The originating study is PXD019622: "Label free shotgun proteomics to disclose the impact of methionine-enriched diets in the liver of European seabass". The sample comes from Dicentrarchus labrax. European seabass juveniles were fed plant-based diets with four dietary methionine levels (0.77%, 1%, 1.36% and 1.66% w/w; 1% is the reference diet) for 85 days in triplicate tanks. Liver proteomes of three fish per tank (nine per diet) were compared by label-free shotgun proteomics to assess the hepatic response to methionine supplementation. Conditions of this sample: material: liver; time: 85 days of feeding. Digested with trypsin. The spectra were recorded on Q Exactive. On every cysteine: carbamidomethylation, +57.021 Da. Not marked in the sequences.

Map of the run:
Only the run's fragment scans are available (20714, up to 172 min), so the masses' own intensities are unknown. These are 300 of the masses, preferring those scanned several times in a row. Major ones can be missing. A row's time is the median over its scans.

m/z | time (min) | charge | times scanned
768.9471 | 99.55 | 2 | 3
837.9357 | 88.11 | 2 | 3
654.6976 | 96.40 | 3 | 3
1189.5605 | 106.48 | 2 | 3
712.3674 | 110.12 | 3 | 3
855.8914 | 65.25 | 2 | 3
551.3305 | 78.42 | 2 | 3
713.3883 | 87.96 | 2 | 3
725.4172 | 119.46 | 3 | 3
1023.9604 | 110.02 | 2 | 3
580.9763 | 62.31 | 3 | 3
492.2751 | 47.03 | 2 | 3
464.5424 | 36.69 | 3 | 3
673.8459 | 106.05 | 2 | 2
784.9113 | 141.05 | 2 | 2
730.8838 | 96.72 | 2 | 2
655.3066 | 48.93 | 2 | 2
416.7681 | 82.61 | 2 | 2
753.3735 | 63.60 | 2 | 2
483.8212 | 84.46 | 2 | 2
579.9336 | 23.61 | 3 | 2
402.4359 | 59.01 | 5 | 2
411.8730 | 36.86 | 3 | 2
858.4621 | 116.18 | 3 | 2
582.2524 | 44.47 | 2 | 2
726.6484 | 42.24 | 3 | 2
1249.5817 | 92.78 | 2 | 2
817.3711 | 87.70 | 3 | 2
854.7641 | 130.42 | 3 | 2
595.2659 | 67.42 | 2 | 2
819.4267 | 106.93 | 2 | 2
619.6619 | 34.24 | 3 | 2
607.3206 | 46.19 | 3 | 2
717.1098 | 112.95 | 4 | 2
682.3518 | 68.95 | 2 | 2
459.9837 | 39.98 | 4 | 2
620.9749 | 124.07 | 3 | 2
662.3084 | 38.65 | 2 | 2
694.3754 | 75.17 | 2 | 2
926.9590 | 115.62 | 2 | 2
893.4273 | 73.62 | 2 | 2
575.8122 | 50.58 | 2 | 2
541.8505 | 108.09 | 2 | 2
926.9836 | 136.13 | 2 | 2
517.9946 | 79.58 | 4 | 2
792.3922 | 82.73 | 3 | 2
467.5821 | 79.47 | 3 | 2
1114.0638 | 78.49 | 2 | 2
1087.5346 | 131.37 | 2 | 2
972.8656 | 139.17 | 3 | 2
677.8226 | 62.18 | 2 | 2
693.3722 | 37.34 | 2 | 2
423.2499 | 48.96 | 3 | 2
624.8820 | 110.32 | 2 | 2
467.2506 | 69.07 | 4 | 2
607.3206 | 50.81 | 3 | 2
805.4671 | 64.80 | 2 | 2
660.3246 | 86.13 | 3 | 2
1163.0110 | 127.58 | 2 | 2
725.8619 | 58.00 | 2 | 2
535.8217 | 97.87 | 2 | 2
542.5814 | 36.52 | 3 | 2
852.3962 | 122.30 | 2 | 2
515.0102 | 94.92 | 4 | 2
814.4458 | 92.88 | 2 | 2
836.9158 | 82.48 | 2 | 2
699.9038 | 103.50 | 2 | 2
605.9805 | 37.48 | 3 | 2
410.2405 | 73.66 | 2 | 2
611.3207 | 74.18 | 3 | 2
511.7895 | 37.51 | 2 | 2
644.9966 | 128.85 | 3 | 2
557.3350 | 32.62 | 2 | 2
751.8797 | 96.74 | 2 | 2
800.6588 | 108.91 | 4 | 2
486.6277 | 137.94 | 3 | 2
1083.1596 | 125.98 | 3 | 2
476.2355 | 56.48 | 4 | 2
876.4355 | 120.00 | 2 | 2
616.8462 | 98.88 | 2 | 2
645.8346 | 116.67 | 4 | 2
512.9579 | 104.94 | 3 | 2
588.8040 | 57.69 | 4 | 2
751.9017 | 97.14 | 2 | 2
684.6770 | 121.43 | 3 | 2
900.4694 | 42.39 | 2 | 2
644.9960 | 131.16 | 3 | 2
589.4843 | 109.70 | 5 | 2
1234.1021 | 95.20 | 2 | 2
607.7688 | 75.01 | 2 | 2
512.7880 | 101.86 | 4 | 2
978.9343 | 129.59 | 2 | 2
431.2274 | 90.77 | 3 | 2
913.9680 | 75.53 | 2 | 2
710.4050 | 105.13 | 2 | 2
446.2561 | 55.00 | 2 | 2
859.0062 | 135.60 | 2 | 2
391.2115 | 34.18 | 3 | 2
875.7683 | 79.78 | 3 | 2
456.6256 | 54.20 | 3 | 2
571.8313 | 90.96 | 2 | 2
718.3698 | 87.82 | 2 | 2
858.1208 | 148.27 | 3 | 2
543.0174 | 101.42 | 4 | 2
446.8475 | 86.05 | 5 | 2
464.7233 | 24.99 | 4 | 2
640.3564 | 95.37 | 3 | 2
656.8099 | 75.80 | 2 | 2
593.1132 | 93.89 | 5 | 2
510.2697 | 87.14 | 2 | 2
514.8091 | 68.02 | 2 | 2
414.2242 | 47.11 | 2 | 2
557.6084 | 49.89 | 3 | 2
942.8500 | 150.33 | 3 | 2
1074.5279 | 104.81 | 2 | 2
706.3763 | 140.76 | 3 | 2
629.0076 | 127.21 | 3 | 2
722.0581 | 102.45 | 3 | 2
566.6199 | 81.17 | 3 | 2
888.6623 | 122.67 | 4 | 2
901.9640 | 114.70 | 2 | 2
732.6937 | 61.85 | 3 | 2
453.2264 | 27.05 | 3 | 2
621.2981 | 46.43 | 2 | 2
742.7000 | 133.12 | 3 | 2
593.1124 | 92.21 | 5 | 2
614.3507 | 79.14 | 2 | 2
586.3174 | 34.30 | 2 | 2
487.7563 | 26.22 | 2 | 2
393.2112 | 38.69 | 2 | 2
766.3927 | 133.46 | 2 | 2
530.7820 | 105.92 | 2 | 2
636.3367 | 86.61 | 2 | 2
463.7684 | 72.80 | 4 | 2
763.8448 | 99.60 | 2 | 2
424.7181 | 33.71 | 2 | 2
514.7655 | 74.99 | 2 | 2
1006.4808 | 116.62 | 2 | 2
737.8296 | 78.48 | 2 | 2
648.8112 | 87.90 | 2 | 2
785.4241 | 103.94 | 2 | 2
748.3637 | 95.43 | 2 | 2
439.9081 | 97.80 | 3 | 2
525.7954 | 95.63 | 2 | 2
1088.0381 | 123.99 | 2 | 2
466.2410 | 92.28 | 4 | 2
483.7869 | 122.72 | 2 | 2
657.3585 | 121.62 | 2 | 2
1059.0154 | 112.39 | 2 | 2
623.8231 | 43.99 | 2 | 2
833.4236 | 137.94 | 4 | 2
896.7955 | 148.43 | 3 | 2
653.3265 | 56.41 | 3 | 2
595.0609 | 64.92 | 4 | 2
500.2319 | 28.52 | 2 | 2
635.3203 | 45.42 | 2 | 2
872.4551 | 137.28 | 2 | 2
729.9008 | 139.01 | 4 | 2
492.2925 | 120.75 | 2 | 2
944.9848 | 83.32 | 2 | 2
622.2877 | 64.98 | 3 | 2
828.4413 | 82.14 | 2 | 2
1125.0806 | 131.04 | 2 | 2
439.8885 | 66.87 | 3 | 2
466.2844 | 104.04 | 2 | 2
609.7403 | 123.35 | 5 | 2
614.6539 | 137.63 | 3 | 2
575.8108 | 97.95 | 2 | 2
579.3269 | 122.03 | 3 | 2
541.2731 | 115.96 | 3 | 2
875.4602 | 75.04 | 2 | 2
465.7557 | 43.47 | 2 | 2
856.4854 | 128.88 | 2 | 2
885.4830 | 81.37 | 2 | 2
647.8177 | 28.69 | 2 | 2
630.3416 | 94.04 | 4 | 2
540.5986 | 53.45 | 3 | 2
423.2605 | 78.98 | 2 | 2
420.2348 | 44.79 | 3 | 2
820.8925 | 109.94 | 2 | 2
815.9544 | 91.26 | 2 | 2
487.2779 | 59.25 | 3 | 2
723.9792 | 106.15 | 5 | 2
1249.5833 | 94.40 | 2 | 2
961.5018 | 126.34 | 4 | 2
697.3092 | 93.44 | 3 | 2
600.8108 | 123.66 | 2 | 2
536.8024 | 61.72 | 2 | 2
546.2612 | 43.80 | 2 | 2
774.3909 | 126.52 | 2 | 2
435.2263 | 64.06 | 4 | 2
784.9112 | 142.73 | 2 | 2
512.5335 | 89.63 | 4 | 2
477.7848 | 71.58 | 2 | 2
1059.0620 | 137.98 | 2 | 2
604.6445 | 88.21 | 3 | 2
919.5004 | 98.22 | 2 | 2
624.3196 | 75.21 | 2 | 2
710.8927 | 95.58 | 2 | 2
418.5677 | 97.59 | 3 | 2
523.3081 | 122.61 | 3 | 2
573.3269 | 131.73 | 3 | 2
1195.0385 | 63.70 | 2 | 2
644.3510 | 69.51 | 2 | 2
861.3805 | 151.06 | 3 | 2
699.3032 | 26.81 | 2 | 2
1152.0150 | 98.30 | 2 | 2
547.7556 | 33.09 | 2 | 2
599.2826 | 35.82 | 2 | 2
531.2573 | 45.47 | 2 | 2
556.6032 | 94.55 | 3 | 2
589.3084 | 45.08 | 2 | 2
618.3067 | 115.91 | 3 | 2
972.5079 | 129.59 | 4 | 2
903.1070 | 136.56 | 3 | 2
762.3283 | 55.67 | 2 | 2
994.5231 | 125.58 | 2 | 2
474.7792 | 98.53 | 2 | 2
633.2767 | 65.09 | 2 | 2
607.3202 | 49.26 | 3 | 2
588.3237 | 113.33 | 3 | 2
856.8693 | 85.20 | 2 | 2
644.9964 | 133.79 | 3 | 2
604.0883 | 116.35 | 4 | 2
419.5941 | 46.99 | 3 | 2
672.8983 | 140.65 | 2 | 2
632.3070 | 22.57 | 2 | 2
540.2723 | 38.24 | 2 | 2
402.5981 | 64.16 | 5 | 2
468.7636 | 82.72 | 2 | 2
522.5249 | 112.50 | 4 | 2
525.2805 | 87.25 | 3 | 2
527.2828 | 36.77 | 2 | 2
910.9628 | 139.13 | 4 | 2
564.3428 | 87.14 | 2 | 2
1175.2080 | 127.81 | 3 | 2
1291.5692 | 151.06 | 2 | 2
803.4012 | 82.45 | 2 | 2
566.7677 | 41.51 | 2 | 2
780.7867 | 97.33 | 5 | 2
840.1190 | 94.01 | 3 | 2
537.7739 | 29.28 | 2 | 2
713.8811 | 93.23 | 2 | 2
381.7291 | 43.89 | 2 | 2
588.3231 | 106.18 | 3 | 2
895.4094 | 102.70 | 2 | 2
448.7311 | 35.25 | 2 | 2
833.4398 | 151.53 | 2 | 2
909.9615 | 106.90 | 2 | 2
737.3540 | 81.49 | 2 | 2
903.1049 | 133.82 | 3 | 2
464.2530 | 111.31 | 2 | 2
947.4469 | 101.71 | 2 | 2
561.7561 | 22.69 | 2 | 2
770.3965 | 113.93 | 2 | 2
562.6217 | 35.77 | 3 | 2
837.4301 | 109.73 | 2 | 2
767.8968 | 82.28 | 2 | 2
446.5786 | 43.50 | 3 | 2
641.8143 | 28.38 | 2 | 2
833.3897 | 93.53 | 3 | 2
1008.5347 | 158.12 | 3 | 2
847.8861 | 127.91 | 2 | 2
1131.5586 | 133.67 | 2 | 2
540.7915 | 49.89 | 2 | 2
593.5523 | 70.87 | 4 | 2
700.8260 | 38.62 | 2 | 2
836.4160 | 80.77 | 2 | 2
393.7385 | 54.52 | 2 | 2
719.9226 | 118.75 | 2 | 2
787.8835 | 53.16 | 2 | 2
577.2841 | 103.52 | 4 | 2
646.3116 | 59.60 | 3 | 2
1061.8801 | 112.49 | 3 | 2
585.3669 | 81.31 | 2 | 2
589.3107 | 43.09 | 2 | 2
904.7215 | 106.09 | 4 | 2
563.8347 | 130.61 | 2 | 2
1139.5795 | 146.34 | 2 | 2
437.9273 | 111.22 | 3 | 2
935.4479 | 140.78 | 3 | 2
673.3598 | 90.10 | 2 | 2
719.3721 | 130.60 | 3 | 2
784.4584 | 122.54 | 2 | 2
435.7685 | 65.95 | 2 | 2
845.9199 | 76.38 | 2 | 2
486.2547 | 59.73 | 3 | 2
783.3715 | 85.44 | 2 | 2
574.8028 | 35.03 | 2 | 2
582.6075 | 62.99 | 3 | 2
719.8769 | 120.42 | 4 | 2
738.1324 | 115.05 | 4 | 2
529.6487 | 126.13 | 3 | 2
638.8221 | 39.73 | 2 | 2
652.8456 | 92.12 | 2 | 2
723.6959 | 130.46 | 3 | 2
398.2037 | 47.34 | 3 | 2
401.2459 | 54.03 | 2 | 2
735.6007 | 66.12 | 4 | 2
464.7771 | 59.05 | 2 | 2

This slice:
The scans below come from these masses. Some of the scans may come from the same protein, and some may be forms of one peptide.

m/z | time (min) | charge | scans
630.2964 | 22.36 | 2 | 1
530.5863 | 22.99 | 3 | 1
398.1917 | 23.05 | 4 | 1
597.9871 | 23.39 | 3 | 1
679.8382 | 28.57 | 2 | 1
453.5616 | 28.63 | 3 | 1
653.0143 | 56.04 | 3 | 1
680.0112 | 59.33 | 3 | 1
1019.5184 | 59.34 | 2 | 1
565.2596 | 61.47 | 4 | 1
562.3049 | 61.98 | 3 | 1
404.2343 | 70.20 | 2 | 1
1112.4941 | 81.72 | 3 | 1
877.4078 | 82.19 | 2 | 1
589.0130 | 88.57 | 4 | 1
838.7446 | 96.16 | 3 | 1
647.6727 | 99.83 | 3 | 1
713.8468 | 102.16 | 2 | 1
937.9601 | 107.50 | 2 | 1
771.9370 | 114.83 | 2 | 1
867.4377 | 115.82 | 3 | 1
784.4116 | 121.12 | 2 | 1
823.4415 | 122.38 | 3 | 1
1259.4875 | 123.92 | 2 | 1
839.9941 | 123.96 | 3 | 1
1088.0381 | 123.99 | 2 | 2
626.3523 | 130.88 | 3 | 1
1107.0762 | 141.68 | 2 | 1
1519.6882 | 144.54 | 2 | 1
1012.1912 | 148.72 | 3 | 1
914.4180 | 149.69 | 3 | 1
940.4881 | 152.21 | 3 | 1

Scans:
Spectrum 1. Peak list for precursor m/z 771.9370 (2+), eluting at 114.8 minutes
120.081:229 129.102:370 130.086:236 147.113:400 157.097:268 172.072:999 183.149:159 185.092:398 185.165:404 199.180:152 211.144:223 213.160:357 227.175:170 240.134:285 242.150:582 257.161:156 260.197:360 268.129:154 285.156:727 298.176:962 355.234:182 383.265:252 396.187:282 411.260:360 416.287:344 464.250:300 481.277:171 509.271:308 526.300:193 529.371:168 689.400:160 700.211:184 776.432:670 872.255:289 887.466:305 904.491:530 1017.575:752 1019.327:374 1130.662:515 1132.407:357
Proposed peptides:
1) GNLQLLQSCLGVLK - confident, 99%
Assigned peaks: b_2 at 172.072, y_9 at 1017.575, b_3 at 285.156, y_7 at 776.432, internal LQ at 242.150, y_8 at 904.491, y_10 at 1130.662, internal VL-CO at 185.165, y_1 at 147.113, y_1-H2O at 129.102, y_2 at 260.197, internal VL at 213.160, y_4 at 416.287, b_5-NH3 at 509.271, y_8-NH3 at 887.466, b_4-NH3 at 396.187, internal GV at 157.097, internal LGVL at 383.265, y_1-NH3 at 130.086, b_5 at 526.300, internal LQL at 355.234, internal LL at 227.175, y_5 at 529.371, y_6 at 689.400, a_3 at 257.161, b_3-NH3 at 268.129, internal LL-CO at 199.180

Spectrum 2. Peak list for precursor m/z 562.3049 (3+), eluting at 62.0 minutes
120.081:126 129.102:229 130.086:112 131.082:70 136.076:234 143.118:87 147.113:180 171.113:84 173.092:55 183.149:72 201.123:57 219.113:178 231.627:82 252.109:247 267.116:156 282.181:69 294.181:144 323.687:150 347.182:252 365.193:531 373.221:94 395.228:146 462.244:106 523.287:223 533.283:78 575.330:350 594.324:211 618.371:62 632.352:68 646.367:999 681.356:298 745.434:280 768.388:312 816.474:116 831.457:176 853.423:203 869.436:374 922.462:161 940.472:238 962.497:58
Proposed peptides:
1) HNIPIAVATSSAGATFK - confident, 99%
Assigned peaks: b_6 at 646.367, b_3 at 365.193, y_9 at 869.436, b_5 at 575.330, y_8 at 768.388, y_7 at 681.356, b_7 at 745.434, b_3-H2O at 347.182, b_2 at 252.109, y_10 at 940.472, y_1-H2O at 129.102, y_5 at 523.287, y_6 at 594.324, y_1 at 147.113, y_10-H2O at 922.462, b_6++ at 323.687, y_3 at 395.228, y_2 at 294.181, imm F at 120.081, b_8 at 816.474, y_1-NH3 at 130.086, b_4 at 462.244, b_7++ at 373.221, internal AV-CO at 143.118, internal AV at 171.113, b_4++ at 231.627, internal PIA at 282.181, a_6 at 618.371, internal AT at 173.092

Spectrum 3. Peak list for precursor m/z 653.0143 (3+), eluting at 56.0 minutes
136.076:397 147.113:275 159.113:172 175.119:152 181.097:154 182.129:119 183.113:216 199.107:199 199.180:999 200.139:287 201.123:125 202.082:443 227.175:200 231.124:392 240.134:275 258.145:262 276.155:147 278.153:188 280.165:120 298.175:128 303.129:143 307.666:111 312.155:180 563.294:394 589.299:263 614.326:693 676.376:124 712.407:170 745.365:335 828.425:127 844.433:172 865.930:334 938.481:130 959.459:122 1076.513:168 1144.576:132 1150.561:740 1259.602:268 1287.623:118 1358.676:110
Proposed peptides:
1) IISVEKHPDADSLYLEK - fairly confident, 90%
Assigned peaks: a_2 at 199.180, y_10 at 1150.561, imm Y at 136.076, y_15++ at 865.930, y_1 at 147.113, y_2-H2O at 258.145, b_2 at 227.175, y_2 at 276.155, y_8 at 938.481, y_11 at 1287.623
Probable second peptide in the scan: SNTPTVVDGKDVMPEVNR (3+, m/z 653.33): y_1 at 175.119, b_2 at 202.082, b_3 at 303.129, y_5 at 614.326, y_6 at 745.365, y_7 at 844.433, y_8 at 959.459, y_10 at 1144.576, y_11 at 1259.602, y_12 at 1358.676

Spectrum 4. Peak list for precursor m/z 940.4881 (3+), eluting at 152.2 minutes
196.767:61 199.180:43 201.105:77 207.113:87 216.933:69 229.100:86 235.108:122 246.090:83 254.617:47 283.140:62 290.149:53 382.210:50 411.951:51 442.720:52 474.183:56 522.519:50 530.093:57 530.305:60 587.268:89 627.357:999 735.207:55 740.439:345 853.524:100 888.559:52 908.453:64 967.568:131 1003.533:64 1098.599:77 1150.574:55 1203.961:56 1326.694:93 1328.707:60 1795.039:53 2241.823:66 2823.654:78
Proposed peptides:
1) SFLDQLGFLEIETPMMNIIPGGAVAR - fairly confident, 90%
Assigned peaks: y_7 at 627.357, y_8 at 740.439, y_10 at 967.568, b_2 at 235.108, y_9 at 853.524, y_13 at 1326.694, internal PMMNI at 587.268, a_2 at 207.113, internal PM at 229.100, internal MN at 246.090, internal PM-CO at 201.105, y_11 at 1098.599, b_8 at 908.453, b_9-H2O at 1003.533, internal PGGA at 283.140, y_6 at 530.305, internal PMMN at 474.183, b_10 at 1150.574, internal PGGAV at 382.210

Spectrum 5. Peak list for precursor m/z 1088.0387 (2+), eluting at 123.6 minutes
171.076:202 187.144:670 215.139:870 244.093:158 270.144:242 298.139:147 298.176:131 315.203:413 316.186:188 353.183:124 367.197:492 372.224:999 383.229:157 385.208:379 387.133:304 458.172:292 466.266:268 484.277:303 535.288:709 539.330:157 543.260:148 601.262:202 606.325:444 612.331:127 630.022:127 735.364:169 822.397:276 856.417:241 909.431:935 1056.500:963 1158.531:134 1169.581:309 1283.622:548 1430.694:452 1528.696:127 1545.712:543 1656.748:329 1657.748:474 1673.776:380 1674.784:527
Proposed peptides:
1) TLTSVQDFNLFSSEAYGPAK - confident, 99%
Assigned peaks: y_4 at 372.224, y_10 at 1056.500, y_9 at 909.431, b_2 at 215.139, y_5 at 535.288, a_2 at 187.144, y_12 at 1283.622, y_14 at 1545.712, y_15 isotope at 1674.784, y_15-NH3 isotope at 1657.748, y_13 at 1430.694, y_6 at 606.325, y_3 at 315.203, y_15 at 1673.776, b_4-H2O at 385.208, y_15-NH3 at 1656.748, y_11 at 1169.581, b_5-H2O at 484.277, y_8 at 822.397, b_3 at 316.186, y_7 at 735.364, internal QD at 244.093, b_3-H2O at 298.176, y_14-NH3 at 1528.696, b_6-H2O at 612.331

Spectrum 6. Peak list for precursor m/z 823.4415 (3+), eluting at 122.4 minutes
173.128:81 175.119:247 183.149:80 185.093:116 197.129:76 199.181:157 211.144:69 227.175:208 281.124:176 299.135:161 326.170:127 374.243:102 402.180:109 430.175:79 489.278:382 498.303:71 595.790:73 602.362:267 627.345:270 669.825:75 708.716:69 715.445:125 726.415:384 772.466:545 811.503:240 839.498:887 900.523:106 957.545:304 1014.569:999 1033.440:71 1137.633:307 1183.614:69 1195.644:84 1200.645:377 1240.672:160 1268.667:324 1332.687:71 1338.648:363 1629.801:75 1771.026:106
Proposed peptides:
1) VRELEVIPSNMWGGQGLLGASVR - leaning, 75%
2) VRELEVLPSNMWGGQGLLGASVR - doubtful, 25%
Leucine and isoleucine cannot be told apart here.
Assigned peaks, assuming the first: y_11 at 1014.569, b_7 at 839.498, y_8 at 772.466, b_6 at 726.415, y_5 at 489.278, y_12 at 1200.645, b_11 at 1268.667, b_10 at 1137.633, y_10 at 957.545, b_5 at 627.345, y_6 at 602.362, y_1 at 175.119, a_7 at 811.503, internal LL at 227.175, internal PSN-H2O at 281.124, internal PSN at 299.135, a_11 at 1240.672, internal LL-CO at 199.181, y_7 at 715.445, internal PS at 185.093, y_9 at 900.523, internal IP-CO at 183.149, internal PSNM at 430.175, y_16 at 1629.801, b_4 at 498.303, internal IP at 211.144, y_12-NH3 at 1183.614

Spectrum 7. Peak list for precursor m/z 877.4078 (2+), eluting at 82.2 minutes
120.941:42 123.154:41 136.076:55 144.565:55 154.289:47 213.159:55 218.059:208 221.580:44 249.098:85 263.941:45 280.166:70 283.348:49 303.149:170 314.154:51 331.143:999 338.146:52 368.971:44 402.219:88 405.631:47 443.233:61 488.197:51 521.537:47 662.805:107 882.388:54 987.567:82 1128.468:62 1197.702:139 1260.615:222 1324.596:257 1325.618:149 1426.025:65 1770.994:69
Proposed peptides:
1) CGLVPVM[+15.9949]VEQYDEAK - fairly confident, 90%
Assigned peaks: b_3 at 331.143, y_11 at 1324.596, y_11-CH4SO at 1260.615, b_2 at 218.059, a_3 at 303.149, y_11++ at 662.805, y_9 at 1128.468, internal VPVM[+15.9949] at 443.233, imm Y at 136.076, internal LV at 213.159, y_7 at 882.388

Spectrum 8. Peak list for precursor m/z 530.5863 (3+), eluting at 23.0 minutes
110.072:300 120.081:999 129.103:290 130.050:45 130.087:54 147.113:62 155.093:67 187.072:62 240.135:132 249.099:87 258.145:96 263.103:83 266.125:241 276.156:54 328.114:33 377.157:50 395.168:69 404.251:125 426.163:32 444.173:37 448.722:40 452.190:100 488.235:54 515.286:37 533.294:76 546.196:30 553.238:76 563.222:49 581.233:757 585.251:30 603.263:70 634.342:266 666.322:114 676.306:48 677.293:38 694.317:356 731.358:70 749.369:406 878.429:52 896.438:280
Proposed peptides:
1) HQEGEIFDTEKEK - confident, 99%
Assigned peaks: imm F at 120.081, b_5 at 581.233, y_6 at 749.369, b_6 at 694.317, imm H at 110.072, y_1-H2O at 129.103, y_7 at 896.438, y_5 at 634.342, b_2 at 266.125, y_3 at 404.251, a_6 at 666.322, b_4 at 452.190, y_2-H2O at 258.145, b_2-NH3 at 249.099, internal FD at 263.103, a_5 at 553.238, y_4 at 533.294, y_6-H2O at 731.358, b_3 at 395.168, internal EG at 187.072, y_1 at 147.113, internal TEKE at 488.235, y_2 at 276.156, y_1-NH3 at 130.087, y_7-H2O at 878.429, b_3-H2O at 377.157, b_5-H2O at 563.222, b_6-H2O at 676.306, y_7++ at 448.722, b_6-NH3 at 677.293, y_4-H2O at 515.286, internal QEGE at 444.173

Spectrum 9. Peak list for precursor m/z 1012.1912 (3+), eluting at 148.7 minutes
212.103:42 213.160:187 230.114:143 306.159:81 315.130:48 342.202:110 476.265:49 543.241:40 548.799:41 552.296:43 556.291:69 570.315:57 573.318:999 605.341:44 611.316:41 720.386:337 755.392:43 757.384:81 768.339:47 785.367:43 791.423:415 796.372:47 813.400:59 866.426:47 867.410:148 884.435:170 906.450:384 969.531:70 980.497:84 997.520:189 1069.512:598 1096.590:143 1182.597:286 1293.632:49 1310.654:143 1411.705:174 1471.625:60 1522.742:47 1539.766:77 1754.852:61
Proposed peptides:
1) VLELDNEAIVLAGSAQTQLYDAFPGLMR - confident, 99%
Assigned peaks: y_5 at 573.318, y_9 at 1069.512, y_7 at 791.423, y_8 at 906.450, y_6 at 720.386, y_10 at 1182.597, b_9 at 997.520, b_2 at 213.160, y_12 at 1411.705, b_8 at 884.435, b_8-NH3 at 867.410, y_11 at 1310.654, internal QT at 230.114, b_10 at 1096.590, b_3 at 342.202, b_9-NH3 at 980.497, y_2 at 306.159, y_13 at 1539.766, a_9 at 969.531, y_5-NH3 at 556.291, y_16 at 1754.852, b_7 at 813.400, b_5 at 570.315, y_11-NH3 at 1293.632, y_4 at 476.265, internal NEA at 315.130, b_8-H2O at 866.426, y_13-NH3 at 1522.742, b_7-NH3 at 796.372, internal QT-H2O at 212.103

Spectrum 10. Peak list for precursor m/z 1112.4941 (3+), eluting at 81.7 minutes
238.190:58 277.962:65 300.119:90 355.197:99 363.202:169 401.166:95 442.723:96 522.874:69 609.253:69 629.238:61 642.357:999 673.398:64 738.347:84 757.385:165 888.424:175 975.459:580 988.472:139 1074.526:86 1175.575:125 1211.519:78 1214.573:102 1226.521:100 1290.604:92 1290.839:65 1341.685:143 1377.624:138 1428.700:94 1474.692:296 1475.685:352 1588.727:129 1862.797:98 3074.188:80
Proposed peptides:
1) AGVYPEKDQPESEDAMNPSDTVSMDPQLER - fairly confident, 90%
Assigned peaks: y_5 at 642.357, y_8 at 975.459, y_13 isotope at 1475.685, y_13 at 1474.692, y_7 at 888.424, y_6 at 757.385, b_9 at 988.472, y_12 at 1377.624, y_14 at 1588.727, y_10 at 1175.575, b_11 at 1214.573, internal PEK at 355.197, internal PSDT at 401.166, y_11 at 1290.604, internal PSD at 300.119, y_9 at 1074.526, internal PESEDA at 629.238

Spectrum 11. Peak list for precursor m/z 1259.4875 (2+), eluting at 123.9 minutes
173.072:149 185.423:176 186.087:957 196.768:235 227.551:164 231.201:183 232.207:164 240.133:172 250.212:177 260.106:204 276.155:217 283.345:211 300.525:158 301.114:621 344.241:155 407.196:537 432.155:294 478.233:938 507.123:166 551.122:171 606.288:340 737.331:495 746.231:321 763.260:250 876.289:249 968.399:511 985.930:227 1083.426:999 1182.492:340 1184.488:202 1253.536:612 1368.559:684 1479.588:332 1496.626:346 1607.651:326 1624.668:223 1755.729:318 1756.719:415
Proposed peptides:
1) NADMSDEMQQDAVDCAMQAMEK - confident, 99%
Assigned peaks: y_9 at 1083.426, b_2 at 186.087, y_4 at 478.233, y_12 at 1368.559, b_3 at 301.114, y_11 at 1253.536, y_3 at 407.196, y_8 at 968.399, y_6 at 737.331, y_15 isotope at 1756.719, y_13 at 1496.626, y_10 at 1182.492, y_5 at 606.288, y_13-NH3 at 1479.588, y_14-NH3 at 1607.651, b_7-NH3 at 746.231, y_15 at 1755.729, b_4 at 432.155, b_7 at 763.260, b_8-H2O at 876.289, y_14 at 1624.668, y_2 at 276.155, internal MQ at 260.106

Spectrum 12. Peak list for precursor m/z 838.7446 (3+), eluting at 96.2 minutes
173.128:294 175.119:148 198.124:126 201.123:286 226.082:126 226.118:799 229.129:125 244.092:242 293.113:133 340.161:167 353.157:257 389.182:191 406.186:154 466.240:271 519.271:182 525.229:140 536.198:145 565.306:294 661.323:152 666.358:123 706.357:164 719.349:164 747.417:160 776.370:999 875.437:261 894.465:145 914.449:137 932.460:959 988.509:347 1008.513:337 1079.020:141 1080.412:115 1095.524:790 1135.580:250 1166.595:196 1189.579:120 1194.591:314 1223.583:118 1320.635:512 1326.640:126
Proposed peptides:
1) TNHLVTVEGGWPQYGVGAEICAR - confident, 99%
Assigned peaks: y_7 at 776.370, y_9 at 932.460, internal PQ at 226.118, y_10 at 1095.524, y_12 at 1320.635, b_10 at 1008.513, b_11 at 1194.591, b_5 at 565.306, internal VT-CO at 173.128, internal VT at 201.123, b_4 at 466.240, y_8 at 875.437, b_3 at 353.157, internal EGG at 244.092, a_11 at 1166.595, internal PQY at 389.182, y_4 at 519.271, y_6 at 719.349, b_7-H2O at 747.417, y_3 at 406.186, y_1 at 175.119, b_8 at 894.465, y_9-H2O at 914.449, internal PQ-CO at 198.124, internal EGG-H2O at 226.082, y_2-NH3 at 229.129, b_6 at 666.358, y_11 at 1223.583

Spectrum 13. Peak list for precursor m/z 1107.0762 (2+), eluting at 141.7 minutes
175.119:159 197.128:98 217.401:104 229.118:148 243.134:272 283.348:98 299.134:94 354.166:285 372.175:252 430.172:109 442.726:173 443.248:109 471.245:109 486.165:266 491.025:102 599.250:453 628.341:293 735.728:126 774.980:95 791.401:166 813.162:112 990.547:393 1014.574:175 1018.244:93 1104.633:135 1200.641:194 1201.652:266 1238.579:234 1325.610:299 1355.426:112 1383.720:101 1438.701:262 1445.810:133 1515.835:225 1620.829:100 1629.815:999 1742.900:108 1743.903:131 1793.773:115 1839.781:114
Proposed peptides:
1) ELEVIPSNMWGGQGLLGASVR - leaning, 70%
2) ELEVLPSNMWGGQGLLGASVR - doubtful, 20%
Leucine and isoleucine cannot be told apart here.
Assigned peaks, assuming the first: y_16 at 1629.815, b_3-H2O at 354.166, b_2 at 243.134, y_12 isotope at 1201.652, b_3 at 372.175, b_11-H2O at 1238.579, y_12 at 1200.641, y_11 at 1014.574, y_1 at 175.119, y_17 isotope at 1743.903, internal PSNM at 430.172, a_4 at 443.248, b_4 at 471.245, y_17 at 1742.900, internal PSN at 299.134

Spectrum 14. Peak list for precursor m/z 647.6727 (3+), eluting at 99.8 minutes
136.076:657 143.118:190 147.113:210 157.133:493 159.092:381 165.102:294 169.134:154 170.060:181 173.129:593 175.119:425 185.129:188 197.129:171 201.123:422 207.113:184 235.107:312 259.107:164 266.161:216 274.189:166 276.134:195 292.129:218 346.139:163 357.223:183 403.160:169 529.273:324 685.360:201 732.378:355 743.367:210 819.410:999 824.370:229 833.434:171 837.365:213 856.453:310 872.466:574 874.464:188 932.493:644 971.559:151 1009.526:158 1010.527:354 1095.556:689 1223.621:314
Proposed peptides: no reliable match

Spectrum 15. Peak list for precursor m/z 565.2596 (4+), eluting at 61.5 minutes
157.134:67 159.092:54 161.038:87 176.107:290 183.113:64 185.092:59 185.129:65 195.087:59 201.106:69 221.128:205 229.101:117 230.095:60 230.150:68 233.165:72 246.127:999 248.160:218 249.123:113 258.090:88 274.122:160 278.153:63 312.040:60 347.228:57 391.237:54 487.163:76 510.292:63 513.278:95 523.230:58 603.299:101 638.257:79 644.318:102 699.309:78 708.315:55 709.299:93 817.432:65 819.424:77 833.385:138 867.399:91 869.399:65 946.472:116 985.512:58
Proposed peptides:
1) CLFTPCHTTGHICYYVTK - fairly confident, 90%
Assigned peaks: a_2 at 246.127, y_2 at 248.160, b_2 at 274.122, y_6 at 833.385, y_7 at 946.472, internal CYY at 487.163, y_2-H2O at 230.150, y_4 at 510.292, y_3 at 347.228

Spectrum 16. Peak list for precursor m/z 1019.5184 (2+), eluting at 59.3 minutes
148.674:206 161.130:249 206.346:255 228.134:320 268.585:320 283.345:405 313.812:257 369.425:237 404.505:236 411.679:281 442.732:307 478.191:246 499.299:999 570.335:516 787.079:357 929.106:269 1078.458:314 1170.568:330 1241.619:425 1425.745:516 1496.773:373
Proposed peptides:
1) VQEANAALAEQEDVAPVQR - fairly confident, 90%
Assigned peaks: y_4 at 499.299, y_5 at 570.335, y_13 at 1425.745, y_11 at 1241.619, y_14 at 1496.773, y_10 at 1170.568, b_2 at 228.134

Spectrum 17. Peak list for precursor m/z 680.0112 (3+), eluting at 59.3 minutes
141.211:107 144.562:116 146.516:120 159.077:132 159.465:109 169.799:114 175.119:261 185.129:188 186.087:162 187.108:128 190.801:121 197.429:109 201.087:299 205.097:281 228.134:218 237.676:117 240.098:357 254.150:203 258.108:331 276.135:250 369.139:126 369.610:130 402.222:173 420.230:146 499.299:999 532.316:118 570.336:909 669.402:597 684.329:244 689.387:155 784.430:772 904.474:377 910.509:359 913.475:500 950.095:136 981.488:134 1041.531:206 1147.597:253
Same neutral mass as scan 16, at another charge and at about the same time. Recurring here: scan 16's b_2, y_4 and y_5.
Proposed peptides:
1) VQEANAALAEQEDVAPVQR - confident, 99%
Assigned peaks: y_4 at 499.299, y_5 at 570.336, y_7 at 784.430, y_6 at 669.402, y_8 at 913.475, internal QE-H2O at 240.098, internal QE at 258.108, internal EA at 201.087, y_1 at 175.119, b_7 at 684.329, b_2 at 228.134, y_9 at 1041.531, internal AL at 185.129, internal AN at 186.087

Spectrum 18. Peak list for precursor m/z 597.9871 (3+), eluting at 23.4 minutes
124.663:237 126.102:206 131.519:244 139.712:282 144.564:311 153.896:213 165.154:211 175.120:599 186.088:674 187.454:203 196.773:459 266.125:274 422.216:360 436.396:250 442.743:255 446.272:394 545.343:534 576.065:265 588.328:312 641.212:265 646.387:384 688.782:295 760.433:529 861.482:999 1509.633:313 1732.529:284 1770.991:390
Proposed peptides:
1) ANVHTLTGHTNTVATVR - confident, 99%
Assigned peaks: y_8 at 861.482, b_2 at 186.088, y_1 at 175.120, y_5 at 545.343, y_7 at 760.433, y_4 at 446.272, y_6 at 646.387, b_4 at 422.216

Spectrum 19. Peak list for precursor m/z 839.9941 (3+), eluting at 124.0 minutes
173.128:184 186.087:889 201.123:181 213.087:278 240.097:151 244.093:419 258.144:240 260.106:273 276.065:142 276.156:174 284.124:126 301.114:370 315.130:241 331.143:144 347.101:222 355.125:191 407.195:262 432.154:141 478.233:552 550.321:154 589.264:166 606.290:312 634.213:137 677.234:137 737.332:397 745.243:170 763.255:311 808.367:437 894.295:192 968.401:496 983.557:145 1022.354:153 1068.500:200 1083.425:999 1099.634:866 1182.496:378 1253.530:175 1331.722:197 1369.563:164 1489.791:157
Same neutral mass as scan 11, at another charge and at about the same time. Shared peaks include that scan's y_3, y_4, y_5, y_6, y_8, y_9, y_10 and y_11.
Proposed peptides:
1) NADMSDEMQQDAVDCAMQAMEK - confident, 99%
Assigned peaks: y_9 at 1083.425, b_2 at 186.087, y_4 at 478.233, y_8 at 968.401, y_7 at 808.367, internal QD at 244.093, y_6 at 737.332, y_10 at 1182.496, b_3 at 301.114, y_5 at 606.290, b_7 at 763.255, internal MQ at 260.106, y_3 at 407.195, internal QDA at 315.130, y_2-H2O at 258.144, internal DCA at 347.101, b_8 at 894.295, y_11 at 1253.530, y_2 at 276.156, b_7-H2O at 745.243, y_5-NH3 at 589.264, b_9 at 1022.354, internal AMQ at 331.143, internal DC at 276.065, b_4 at 432.154, b_6 at 634.213

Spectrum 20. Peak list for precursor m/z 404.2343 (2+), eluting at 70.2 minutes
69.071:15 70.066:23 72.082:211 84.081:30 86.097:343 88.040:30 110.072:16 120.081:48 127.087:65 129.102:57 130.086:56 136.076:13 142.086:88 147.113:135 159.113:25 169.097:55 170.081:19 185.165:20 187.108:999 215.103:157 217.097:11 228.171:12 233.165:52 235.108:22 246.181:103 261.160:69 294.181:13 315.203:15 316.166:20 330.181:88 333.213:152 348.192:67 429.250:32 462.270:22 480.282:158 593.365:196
Proposed peptides:
1) DVIFSVK - confident, 99%
Assigned peaks: a_2 at 187.108, imm L/I at 86.097, imm V at 72.082, y_5 at 593.365, y_4 at 480.282, b_2 at 215.103, y_3 at 333.213, y_1 at 147.113, y_2 at 246.181, internal IFS-H2O at 330.181, internal IF at 261.160, internal IFS at 348.192, y_1-H2O at 129.102, y_1-NH3 at 130.086, internal IF-CO at 233.165, imm F at 120.081, a_1 at 88.040, imm K-NH3 at 84.081, y_4-H2O at 462.270, internal FS at 235.108, y_3-H2O at 315.203, y_2-H2O at 228.171, internal FS-H2O at 217.097

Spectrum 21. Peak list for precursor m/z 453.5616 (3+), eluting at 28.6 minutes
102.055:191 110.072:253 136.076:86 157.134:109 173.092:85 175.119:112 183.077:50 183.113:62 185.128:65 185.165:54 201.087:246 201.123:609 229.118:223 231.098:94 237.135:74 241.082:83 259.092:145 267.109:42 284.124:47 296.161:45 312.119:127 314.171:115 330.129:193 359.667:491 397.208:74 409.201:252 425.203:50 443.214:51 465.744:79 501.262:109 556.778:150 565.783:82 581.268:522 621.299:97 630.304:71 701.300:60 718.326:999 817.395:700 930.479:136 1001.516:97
Proposed peptides:
1) VEEAIVHENYR - confident, 99%
Assigned peaks: y_5 at 718.326, y_6 at 817.395, a_2 at 201.123, y_4 at 581.268, y_5++ at 359.667, imm H at 110.072, y_6++ at 409.201, internal EA at 201.087, b_2 at 229.118, internal EEA at 330.129, imm E at 102.055, y_9-H2O++ at 556.778, internal EE at 259.092, y_7 at 930.479, internal EEA-H2O at 312.119, internal EAI at 314.171, y_1 at 175.119, internal AI-CO at 157.134, y_8++ at 501.262, y_8 at 1001.516, y_10-H2O++ at 621.299, internal EE-CO at 231.098, imm Y at 136.076, internal EA-CO at 173.092, internal EE-H2O at 241.082, y_9++ at 565.783, y_7++ at 465.744, internal VH at 237.135, y_10++ at 630.304, internal AI at 185.128, y_5-NH3 at 701.300, internal EEAI at 443.214, internal EA-H2O at 183.077, internal EAI-H2O at 296.161, internal HE at 267.109

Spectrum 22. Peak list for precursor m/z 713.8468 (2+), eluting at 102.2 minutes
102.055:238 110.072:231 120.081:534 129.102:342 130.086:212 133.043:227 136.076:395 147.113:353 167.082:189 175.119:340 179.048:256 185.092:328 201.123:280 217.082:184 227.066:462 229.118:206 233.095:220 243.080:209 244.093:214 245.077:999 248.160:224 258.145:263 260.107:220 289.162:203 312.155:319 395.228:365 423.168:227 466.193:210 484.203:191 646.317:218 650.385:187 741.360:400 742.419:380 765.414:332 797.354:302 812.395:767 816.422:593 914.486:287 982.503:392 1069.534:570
Proposed peptides:
1) EDISGIASCVFTK - confident, 99%
Assigned peaks: b_2 at 245.077, y_7 at 812.395, y_10 at 1069.534, imm F at 120.081, b_2-H2O at 227.066, y_6 at 741.360, y_9 at 982.503, y_3 at 395.228, y_1 at 147.113, y_1-H2O at 129.102, internal IS at 201.123, internal ISG at 258.145, a_1 at 102.055, imm C(cam) at 133.043, y_2 at 248.160, internal CV at 260.107, y_1-NH3 at 130.086, internal DI at 229.118, b_5-H2O at 484.203, a_2 at 217.082

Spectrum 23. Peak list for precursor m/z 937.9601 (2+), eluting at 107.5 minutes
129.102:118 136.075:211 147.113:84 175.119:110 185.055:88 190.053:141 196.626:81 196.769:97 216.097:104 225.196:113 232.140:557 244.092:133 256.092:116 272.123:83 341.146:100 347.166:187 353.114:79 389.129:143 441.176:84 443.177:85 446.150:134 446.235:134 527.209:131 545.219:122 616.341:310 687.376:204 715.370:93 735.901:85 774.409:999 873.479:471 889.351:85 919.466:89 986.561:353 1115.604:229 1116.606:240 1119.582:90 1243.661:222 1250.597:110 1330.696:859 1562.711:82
Proposed peptides:
1) DSADGVSQELVSAGLVDGR - confident, 99%
Assigned peaks: y_8 at 774.409, y_13 at 1330.696, y_2 at 232.140, y_9 at 873.479, y_10 at 986.561, y_6 at 616.341, y_11 isotope at 1116.606, y_11 at 1115.604, y_12 at 1243.661, y_7 at 687.376, y_3 at 347.166, b_4 at 389.129, b_5 at 446.150, y_4 at 446.235, internal ADG at 244.092, b_6-H2O at 527.209, b_6 at 545.219, b_3-H2O at 256.092, y_1 at 175.119, internal SQ at 216.097, b_2-H2O at 185.055, b_9 at 889.351, internal DGV at 272.123

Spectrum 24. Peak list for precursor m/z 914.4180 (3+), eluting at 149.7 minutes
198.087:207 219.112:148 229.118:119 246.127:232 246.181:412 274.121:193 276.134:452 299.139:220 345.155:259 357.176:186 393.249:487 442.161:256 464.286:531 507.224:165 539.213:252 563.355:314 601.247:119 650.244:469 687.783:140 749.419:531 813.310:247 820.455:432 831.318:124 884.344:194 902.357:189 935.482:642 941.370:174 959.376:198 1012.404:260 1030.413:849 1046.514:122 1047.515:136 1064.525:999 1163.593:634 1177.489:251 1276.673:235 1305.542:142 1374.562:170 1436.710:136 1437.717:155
Proposed peptides:
1) EPYYDYAGAFQCLVEDAGEVAFVK - confident, 99%
Assigned peaks: y_10 at 1064.525, b_9 at 1030.413, y_9 at 935.482, y_11 at 1163.593, y_4 at 464.286, y_7 at 749.419, y_3 at 393.249, b_5-H2O at 650.244, internal FQ at 276.134, y_8 at 820.455, y_2 at 246.181, y_5 at 563.355, b_9-H2O at 1012.404, internal YYD at 442.161, internal PYYD at 539.213, b_10 at 1177.489, b_6-H2O at 813.310, y_12 at 1276.673, internal CL-CO at 246.127, b_8 at 959.376, b_7-H2O at 884.344, internal CL at 274.121, b_7 at 902.357, internal AGEV at 357.176, b_8-H2O at 941.370, y_13 isotope at 1437.717, internal AF at 219.112, b_11 at 1305.542, y_13 at 1436.710, y_10-H2O isotope at 1047.515, b_6 at 831.318, y_10-H2O at 1046.514, internal VE at 229.118

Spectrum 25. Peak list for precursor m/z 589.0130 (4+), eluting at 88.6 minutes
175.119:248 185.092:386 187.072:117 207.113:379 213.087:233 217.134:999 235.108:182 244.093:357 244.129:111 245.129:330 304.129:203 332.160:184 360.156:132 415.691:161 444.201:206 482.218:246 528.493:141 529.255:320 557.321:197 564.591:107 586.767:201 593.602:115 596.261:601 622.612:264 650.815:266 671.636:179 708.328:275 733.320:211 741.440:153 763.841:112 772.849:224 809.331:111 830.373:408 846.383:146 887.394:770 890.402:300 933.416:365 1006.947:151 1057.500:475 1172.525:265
Proposed peptides:
1) GADPFSSFEDKDGLGPHNFCR - confident, 99%
Assigned peaks: internal PF-CO at 217.134, y_7 at 887.394, y_4 at 596.261, y_9 at 1057.500, y_6 at 830.373, internal DP-CO at 185.092, internal FS-CO at 207.113, y_16++ at 933.416, b_3 at 244.093, internal PF at 245.129, y_9++ at 529.255, y_12++ at 708.328, y_11++ at 650.815, y_10 at 1172.525, y_16+++ at 622.612, y_1 at 175.119, y_3 at 482.218, internal DP at 213.087, y_13++ at 772.849, y_5 at 733.320, y_7++ at 444.201, y_10++ at 586.767, internal PFS at 332.160, internal FS at 235.108, y_17+++ at 671.636, y_6++ at 415.691, y_17++ at 1006.947, y_14++ at 846.383, internal DPF at 360.156, internal AD at 187.072, y_15+++ at 593.602, y_13-H2O++ at 763.841, internal DK at 244.129, y_14+++ at 564.591

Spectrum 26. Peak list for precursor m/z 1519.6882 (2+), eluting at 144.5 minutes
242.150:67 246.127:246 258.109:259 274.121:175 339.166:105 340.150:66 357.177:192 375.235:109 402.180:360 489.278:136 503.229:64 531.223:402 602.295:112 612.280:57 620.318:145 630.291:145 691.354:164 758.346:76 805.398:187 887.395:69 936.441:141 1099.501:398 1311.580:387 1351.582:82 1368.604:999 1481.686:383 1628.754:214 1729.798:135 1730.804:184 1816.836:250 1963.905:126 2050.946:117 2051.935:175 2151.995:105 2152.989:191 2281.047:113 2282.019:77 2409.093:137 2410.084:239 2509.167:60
Proposed peptides:
1) CLQEVGAETSFSTFLGPDYMNAMNSLR - confident, 99%
Assigned peaks: y_12 at 1368.604, b_4 at 531.223, y_9 at 1099.501, y_11 at 1311.580, y_13 at 1481.686, b_3 at 402.180, internal QE at 258.109, y_16 at 1816.836, a_2 at 246.127, y_22 isotope at 2410.084, y_14 at 1628.754, internal QEV at 357.177, y_19 isotope at 2152.989, y_7 at 805.398, y_15 isotope at 1730.804, b_2 at 274.121, y_18 isotope at 2051.935, y_6 at 691.354, y_5 at 620.318, b_5 at 630.291, y_8 at 936.441, y_22 at 2409.093, y_4 at 489.278, y_15 at 1729.798, y_17 at 1963.905, y_18 at 2050.946, a_5 at 602.295, y_3 at 375.235, internal QEV-H2O at 339.166, y_19 at 2151.995, y_12-NH3 at 1351.582, b_7 at 758.346, b_8 at 887.395, internal LQ at 242.150, a_4 at 503.229, b_5-H2O at 612.280

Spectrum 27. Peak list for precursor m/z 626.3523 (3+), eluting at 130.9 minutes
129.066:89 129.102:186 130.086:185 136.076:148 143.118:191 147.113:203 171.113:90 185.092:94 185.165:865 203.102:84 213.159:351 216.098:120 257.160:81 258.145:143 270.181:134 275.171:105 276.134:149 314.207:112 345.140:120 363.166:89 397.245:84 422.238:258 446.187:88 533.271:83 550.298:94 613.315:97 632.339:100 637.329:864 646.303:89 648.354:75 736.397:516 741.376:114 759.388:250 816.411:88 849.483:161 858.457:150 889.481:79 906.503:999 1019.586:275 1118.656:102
Proposed peptides:
1) VITTSEQVLGLVSQFQK - confident, 99%
Assigned peaks: y_8 at 906.503, a_2 at 185.165, y_5 at 637.329, y_6 at 736.397, b_2 at 213.159, y_9 at 1019.586, y_3 at 422.238, b_7 at 759.388, y_1 at 147.113, internal LG-CO at 143.118, y_1-H2O at 129.102, y_1-NH3 at 130.086, y_7 at 849.483, b_8 at 858.457, internal QF at 276.134, y_2-NH3 at 258.145, internal VLG at 270.181, internal SEQ at 345.140, internal SQ at 216.098, b_7-H2O at 741.376, b_3 at 314.207, y_2 at 275.171, y_10 at 1118.656, b_6-H2O at 613.315, y_4 at 550.298, internal TT-H2O at 185.092, internal LG at 171.113, internal SQF at 363.166, internal TSEQ at 446.187, internal TT at 203.102, b_4-H2O at 397.245, y_4-NH3 at 533.271, y_2-H2O at 257.160, y_16++ at 889.481

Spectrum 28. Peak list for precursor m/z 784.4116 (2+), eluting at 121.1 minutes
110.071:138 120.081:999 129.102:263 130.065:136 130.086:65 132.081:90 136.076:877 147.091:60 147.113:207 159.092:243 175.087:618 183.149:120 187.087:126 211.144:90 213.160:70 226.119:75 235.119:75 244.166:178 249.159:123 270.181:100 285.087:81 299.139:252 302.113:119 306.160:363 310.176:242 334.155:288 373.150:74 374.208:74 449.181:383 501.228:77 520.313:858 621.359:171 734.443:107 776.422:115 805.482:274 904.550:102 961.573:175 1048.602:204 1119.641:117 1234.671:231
Proposed peptides:
1) FWDASGVALTPLYK - confident, 99%
Assigned peaks: imm F at 120.081, imm Y at 136.076, y_4 at 520.313, b_3 at 449.181, a_2 at 306.160, b_2 at 334.155, y_7 at 805.482, y_1-H2O at 129.102, imm W at 159.092, y_2 at 310.176, y_12 at 1234.671, y_1 at 147.113, y_10 at 1048.602, y_9 at 961.573, y_5 at 621.359, internal PL-CO at 183.149, internal WD at 302.113, y_11 at 1119.641, y_6 at 734.443, y_8 at 904.550, internal PL at 211.144, internal WDA at 373.150, internal PLY at 374.208, y_1-NH3 at 130.086

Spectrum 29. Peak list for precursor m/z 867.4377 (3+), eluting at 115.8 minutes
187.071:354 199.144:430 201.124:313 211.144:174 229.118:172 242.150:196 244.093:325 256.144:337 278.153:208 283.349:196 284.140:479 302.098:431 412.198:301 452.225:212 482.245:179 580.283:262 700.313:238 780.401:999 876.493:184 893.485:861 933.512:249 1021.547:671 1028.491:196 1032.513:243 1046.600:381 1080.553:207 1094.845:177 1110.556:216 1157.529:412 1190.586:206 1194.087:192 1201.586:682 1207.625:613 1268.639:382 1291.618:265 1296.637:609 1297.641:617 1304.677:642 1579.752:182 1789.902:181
Proposed peptides:
1) VVGGEDVRPNSWPWQISLQYNR - fairly confident, 90%
Assigned peaks: y_6 at 780.401, y_7 at 893.485, y_20++ at 1201.586, y_8 at 1021.547, y_10 at 1304.677, b_12 isotope at 1297.641, y_9 at 1207.625, b_12 at 1296.637, internal WP at 284.140, internal GED at 302.098, b_2 at 199.144, a_12 at 1268.639, internal GE at 187.071, internal WP-CO at 256.144, internal GGE at 244.093, internal IS at 201.124, internal PWQ at 412.198, y_4 at 580.283, b_11 at 1110.556, y_3 at 452.225, y_9-NH3 at 1190.586, internal QI at 242.150

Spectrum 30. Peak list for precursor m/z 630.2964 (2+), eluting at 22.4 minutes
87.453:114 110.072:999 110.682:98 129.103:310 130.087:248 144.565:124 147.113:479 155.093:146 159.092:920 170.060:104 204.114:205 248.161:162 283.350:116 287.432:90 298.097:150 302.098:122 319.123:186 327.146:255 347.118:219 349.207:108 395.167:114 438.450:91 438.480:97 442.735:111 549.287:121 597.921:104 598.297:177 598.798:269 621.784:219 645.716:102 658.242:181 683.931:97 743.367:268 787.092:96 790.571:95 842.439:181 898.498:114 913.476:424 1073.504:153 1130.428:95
Proposed peptides:
1) WCAVGHAETTK - confident, 99%
Assigned peaks: imm H at 110.072, imm W at 159.092, y_1 at 147.113, y_9 at 913.476, y_1-H2O at 129.103, y_7 at 743.367, y_1-NH3 at 130.087, prec-NH3++ at 621.784, b_2 at 347.118, a_2 at 319.123, y_8 at 842.439, y_2 at 248.161, y_10 at 1073.504, y_5 at 549.287, internal GHAE at 395.167, y_3 at 349.207

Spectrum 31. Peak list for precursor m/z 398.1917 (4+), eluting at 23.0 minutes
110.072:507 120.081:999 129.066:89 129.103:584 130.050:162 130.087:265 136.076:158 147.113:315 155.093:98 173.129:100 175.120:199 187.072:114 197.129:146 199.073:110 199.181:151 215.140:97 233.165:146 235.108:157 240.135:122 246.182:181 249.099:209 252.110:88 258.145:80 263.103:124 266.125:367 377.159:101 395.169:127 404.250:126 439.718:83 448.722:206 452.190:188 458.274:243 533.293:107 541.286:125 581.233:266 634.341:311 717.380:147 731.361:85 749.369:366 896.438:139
The same neutral mass as scan 8, in a different charge state and at about the same time. Shared peaks include scan 8's b_5, y_1, y_3, y_4, y_5, y_6, y_7 and y_7++.
Proposed peptides:
1) HQEGEIFDTEKEK - confident, 99%
Assigned peaks: imm F at 120.081, y_1-H2O at 129.103, imm H at 110.072, b_2 at 266.125, y_6 at 749.369, y_1 at 147.113, y_5 at 634.341, b_5 at 581.233, y_1-NH3 at 130.087, b_2-NH3 at 249.099, y_7++ at 448.722, b_4 at 452.190, internal FD-CO at 235.108, y_7 at 896.438, b_3 at 395.169, y_3 at 404.250, internal FD at 263.103, internal EG at 187.072, y_4 at 533.293, b_3-H2O at 377.159, y_6-H2O at 731.361, y_7-H2O++ at 439.718, y_2-H2O at 258.145

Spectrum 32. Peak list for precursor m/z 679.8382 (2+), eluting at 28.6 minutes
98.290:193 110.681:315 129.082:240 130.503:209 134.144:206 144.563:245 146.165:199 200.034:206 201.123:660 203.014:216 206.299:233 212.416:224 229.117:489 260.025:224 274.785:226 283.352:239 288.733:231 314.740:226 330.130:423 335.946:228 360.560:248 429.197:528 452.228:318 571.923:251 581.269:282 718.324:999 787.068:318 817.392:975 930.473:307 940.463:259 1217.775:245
Same neutral mass as scan 21, in a different charge state and at about the same time. The peaks in common include that scan's b_2, y_4, y_5, y_6 and y_7.
Proposed peptides:
1) VEEAIVHENYR - confident, 99%
Assigned peaks: y_5 at 718.324, y_6 at 817.392, a_2 at 201.123, b_4 at 429.197, b_2 at 229.117, internal EEA at 330.130, y_3 at 452.228, y_7 at 930.473, y_4 at 581.269

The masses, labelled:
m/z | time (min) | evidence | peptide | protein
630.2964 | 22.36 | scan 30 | WCAVGHAETTK | Serotransferrin (C3TVB1)
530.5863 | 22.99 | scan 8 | HQEGEIFDTEKEK | Large ribosomal subunit protein eL6 (A0A8C4E4Z1)
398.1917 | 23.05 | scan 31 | HQEGEIFDTEKEK | Large ribosomal subunit protein eL6 (A0A8C4E4Z1)
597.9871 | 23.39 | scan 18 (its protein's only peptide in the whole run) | ANVHTLTGHTNTVATVR | plrg1 (rests on one peptide)
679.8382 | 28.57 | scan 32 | VEEAIVHENYR | trypsin (A0A8C4NXA2)
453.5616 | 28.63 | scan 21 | VEEAIVHENYR | trypsin (A0A8C4NXA2)
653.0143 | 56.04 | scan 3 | IISVEKHPDADSLYLEK | yars1
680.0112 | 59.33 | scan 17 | VQEANAALAEQEDVAPVQR | llgl1
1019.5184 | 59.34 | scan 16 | VQEANAALAEQEDVAPVQR | llgl1
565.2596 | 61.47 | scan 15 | CLFTPCHTTGHICYYVTK | Hydroxyacylglutathione hydrolase, mitochondrial (A0A8C4EV95)
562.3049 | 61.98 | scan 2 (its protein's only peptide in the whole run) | HNIPIAVATSSAGATFK | pudp (rests on one peptide)
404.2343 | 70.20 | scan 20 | DVIFSVK | pdhb
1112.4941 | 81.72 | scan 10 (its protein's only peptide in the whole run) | AGVYPEKDQPESEDAMNPSDTVSMDPQLER | Dynamin-2 (A0A8C4I7Q2) (rests on one peptide)
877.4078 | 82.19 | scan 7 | CGLVPVM[+15.9949]VEQYDEAK | Serotransferrin (C3TVB1)
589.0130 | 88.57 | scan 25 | GADPFSSFEDKDGLGPHNFCR | trypsin (A0A8C4NXA2)
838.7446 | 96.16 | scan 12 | TNHLVTVEGGWPQYGVGAEICAR | pdhb
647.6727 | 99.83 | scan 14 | unknown | -
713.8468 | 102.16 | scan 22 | EDISGIASCVFTK | llgl1
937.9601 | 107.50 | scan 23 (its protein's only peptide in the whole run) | DSADGVSQELVSAGLVDGR | non-specific serine/threonine protein kinase (A0A8C4NXI9) (rests on one peptide)
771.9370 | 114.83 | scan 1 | GNLQLLQSCLGVLK | PX domain-containing protein (A0A8P4GFU0)
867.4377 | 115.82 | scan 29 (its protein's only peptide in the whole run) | VVGGEDVRPNSWPWQISLQYNR | pancreatic elastase II (A0A8C4E246) (rests on one peptide)
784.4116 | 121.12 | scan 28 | FWDASGVALTPLYK | llgl1
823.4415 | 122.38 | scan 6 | VRELEVIPSNMWGGQGLLGASVR (I or L uncertain) | PDZ GRASP-type domain-containing protein (A0A8C4EF19)
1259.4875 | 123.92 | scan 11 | NADMSDEMQQDAVDCAMQAMEK | dynll2b
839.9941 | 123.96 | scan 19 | NADMSDEMQQDAVDCAMQAMEK | dynll2b
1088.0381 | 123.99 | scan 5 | TLTSVQDFNLFSSEAYGPAK | Serotransferrin (C3TVB1)
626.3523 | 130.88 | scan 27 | VITTSEQVLGLVSQFQK | mlycd
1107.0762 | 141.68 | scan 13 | ELEVIPSNMWGGQGLLGASVR (I or L uncertain) | PDZ GRASP-type domain-containing protein (A0A8C4EF19)
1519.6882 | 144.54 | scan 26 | CLQEVGAETSFSTFLGPDYMNAMNSLR | Serotransferrin (C3TVB1)
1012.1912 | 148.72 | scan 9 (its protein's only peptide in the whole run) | VLELDNEAIVLAGSAQTQLYDAFPGLMR | Cytochrome P450 2J2 (A0A8C4HJK8) (rests on one peptide)
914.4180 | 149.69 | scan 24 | EPYYDYAGAFQCLVEDAGEVAFVK | Serotransferrin (C3TVB1)
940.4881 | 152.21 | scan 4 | SFLDQLGFLEIETPMMNIIPGGAVAR | -

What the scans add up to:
- Scans 5, 7, 24, 26 and 30: 5 peptides of Serotransferrin (C3TVB1). These scans cover residues 196-219, 274-293, 343-353, 405-419 and 643-669 of its 691 residues.
- Scans 6 and 13: 2 peptides of PDZ GRASP-type domain-containing protein (LOC127369336, A0A8C4EF19). These scans cover residues 80-102 of its 405 residues.
- Scans 12 and 20: 2 peptides of Pyruvate dehydrogenase E1 component subunit beta (pdhb, A0A8P4KJZ4). These scans cover residues 287-309 and 349-355 of its 360 residues.
- Scans 16, 17, 22 and 28: 3 peptides of LLGL scribble cell polarity complex component 1 (llgl1, A0A8C4DP10). These scans cover residues 457-470, 691-709 and 914-926 of its 1066 residues.
- Scans 21, 25 and 32: 2 peptides of trypsin (A0A8C4NXA2). These scans cover residues 214-234 and 410-420 of its 579 residues.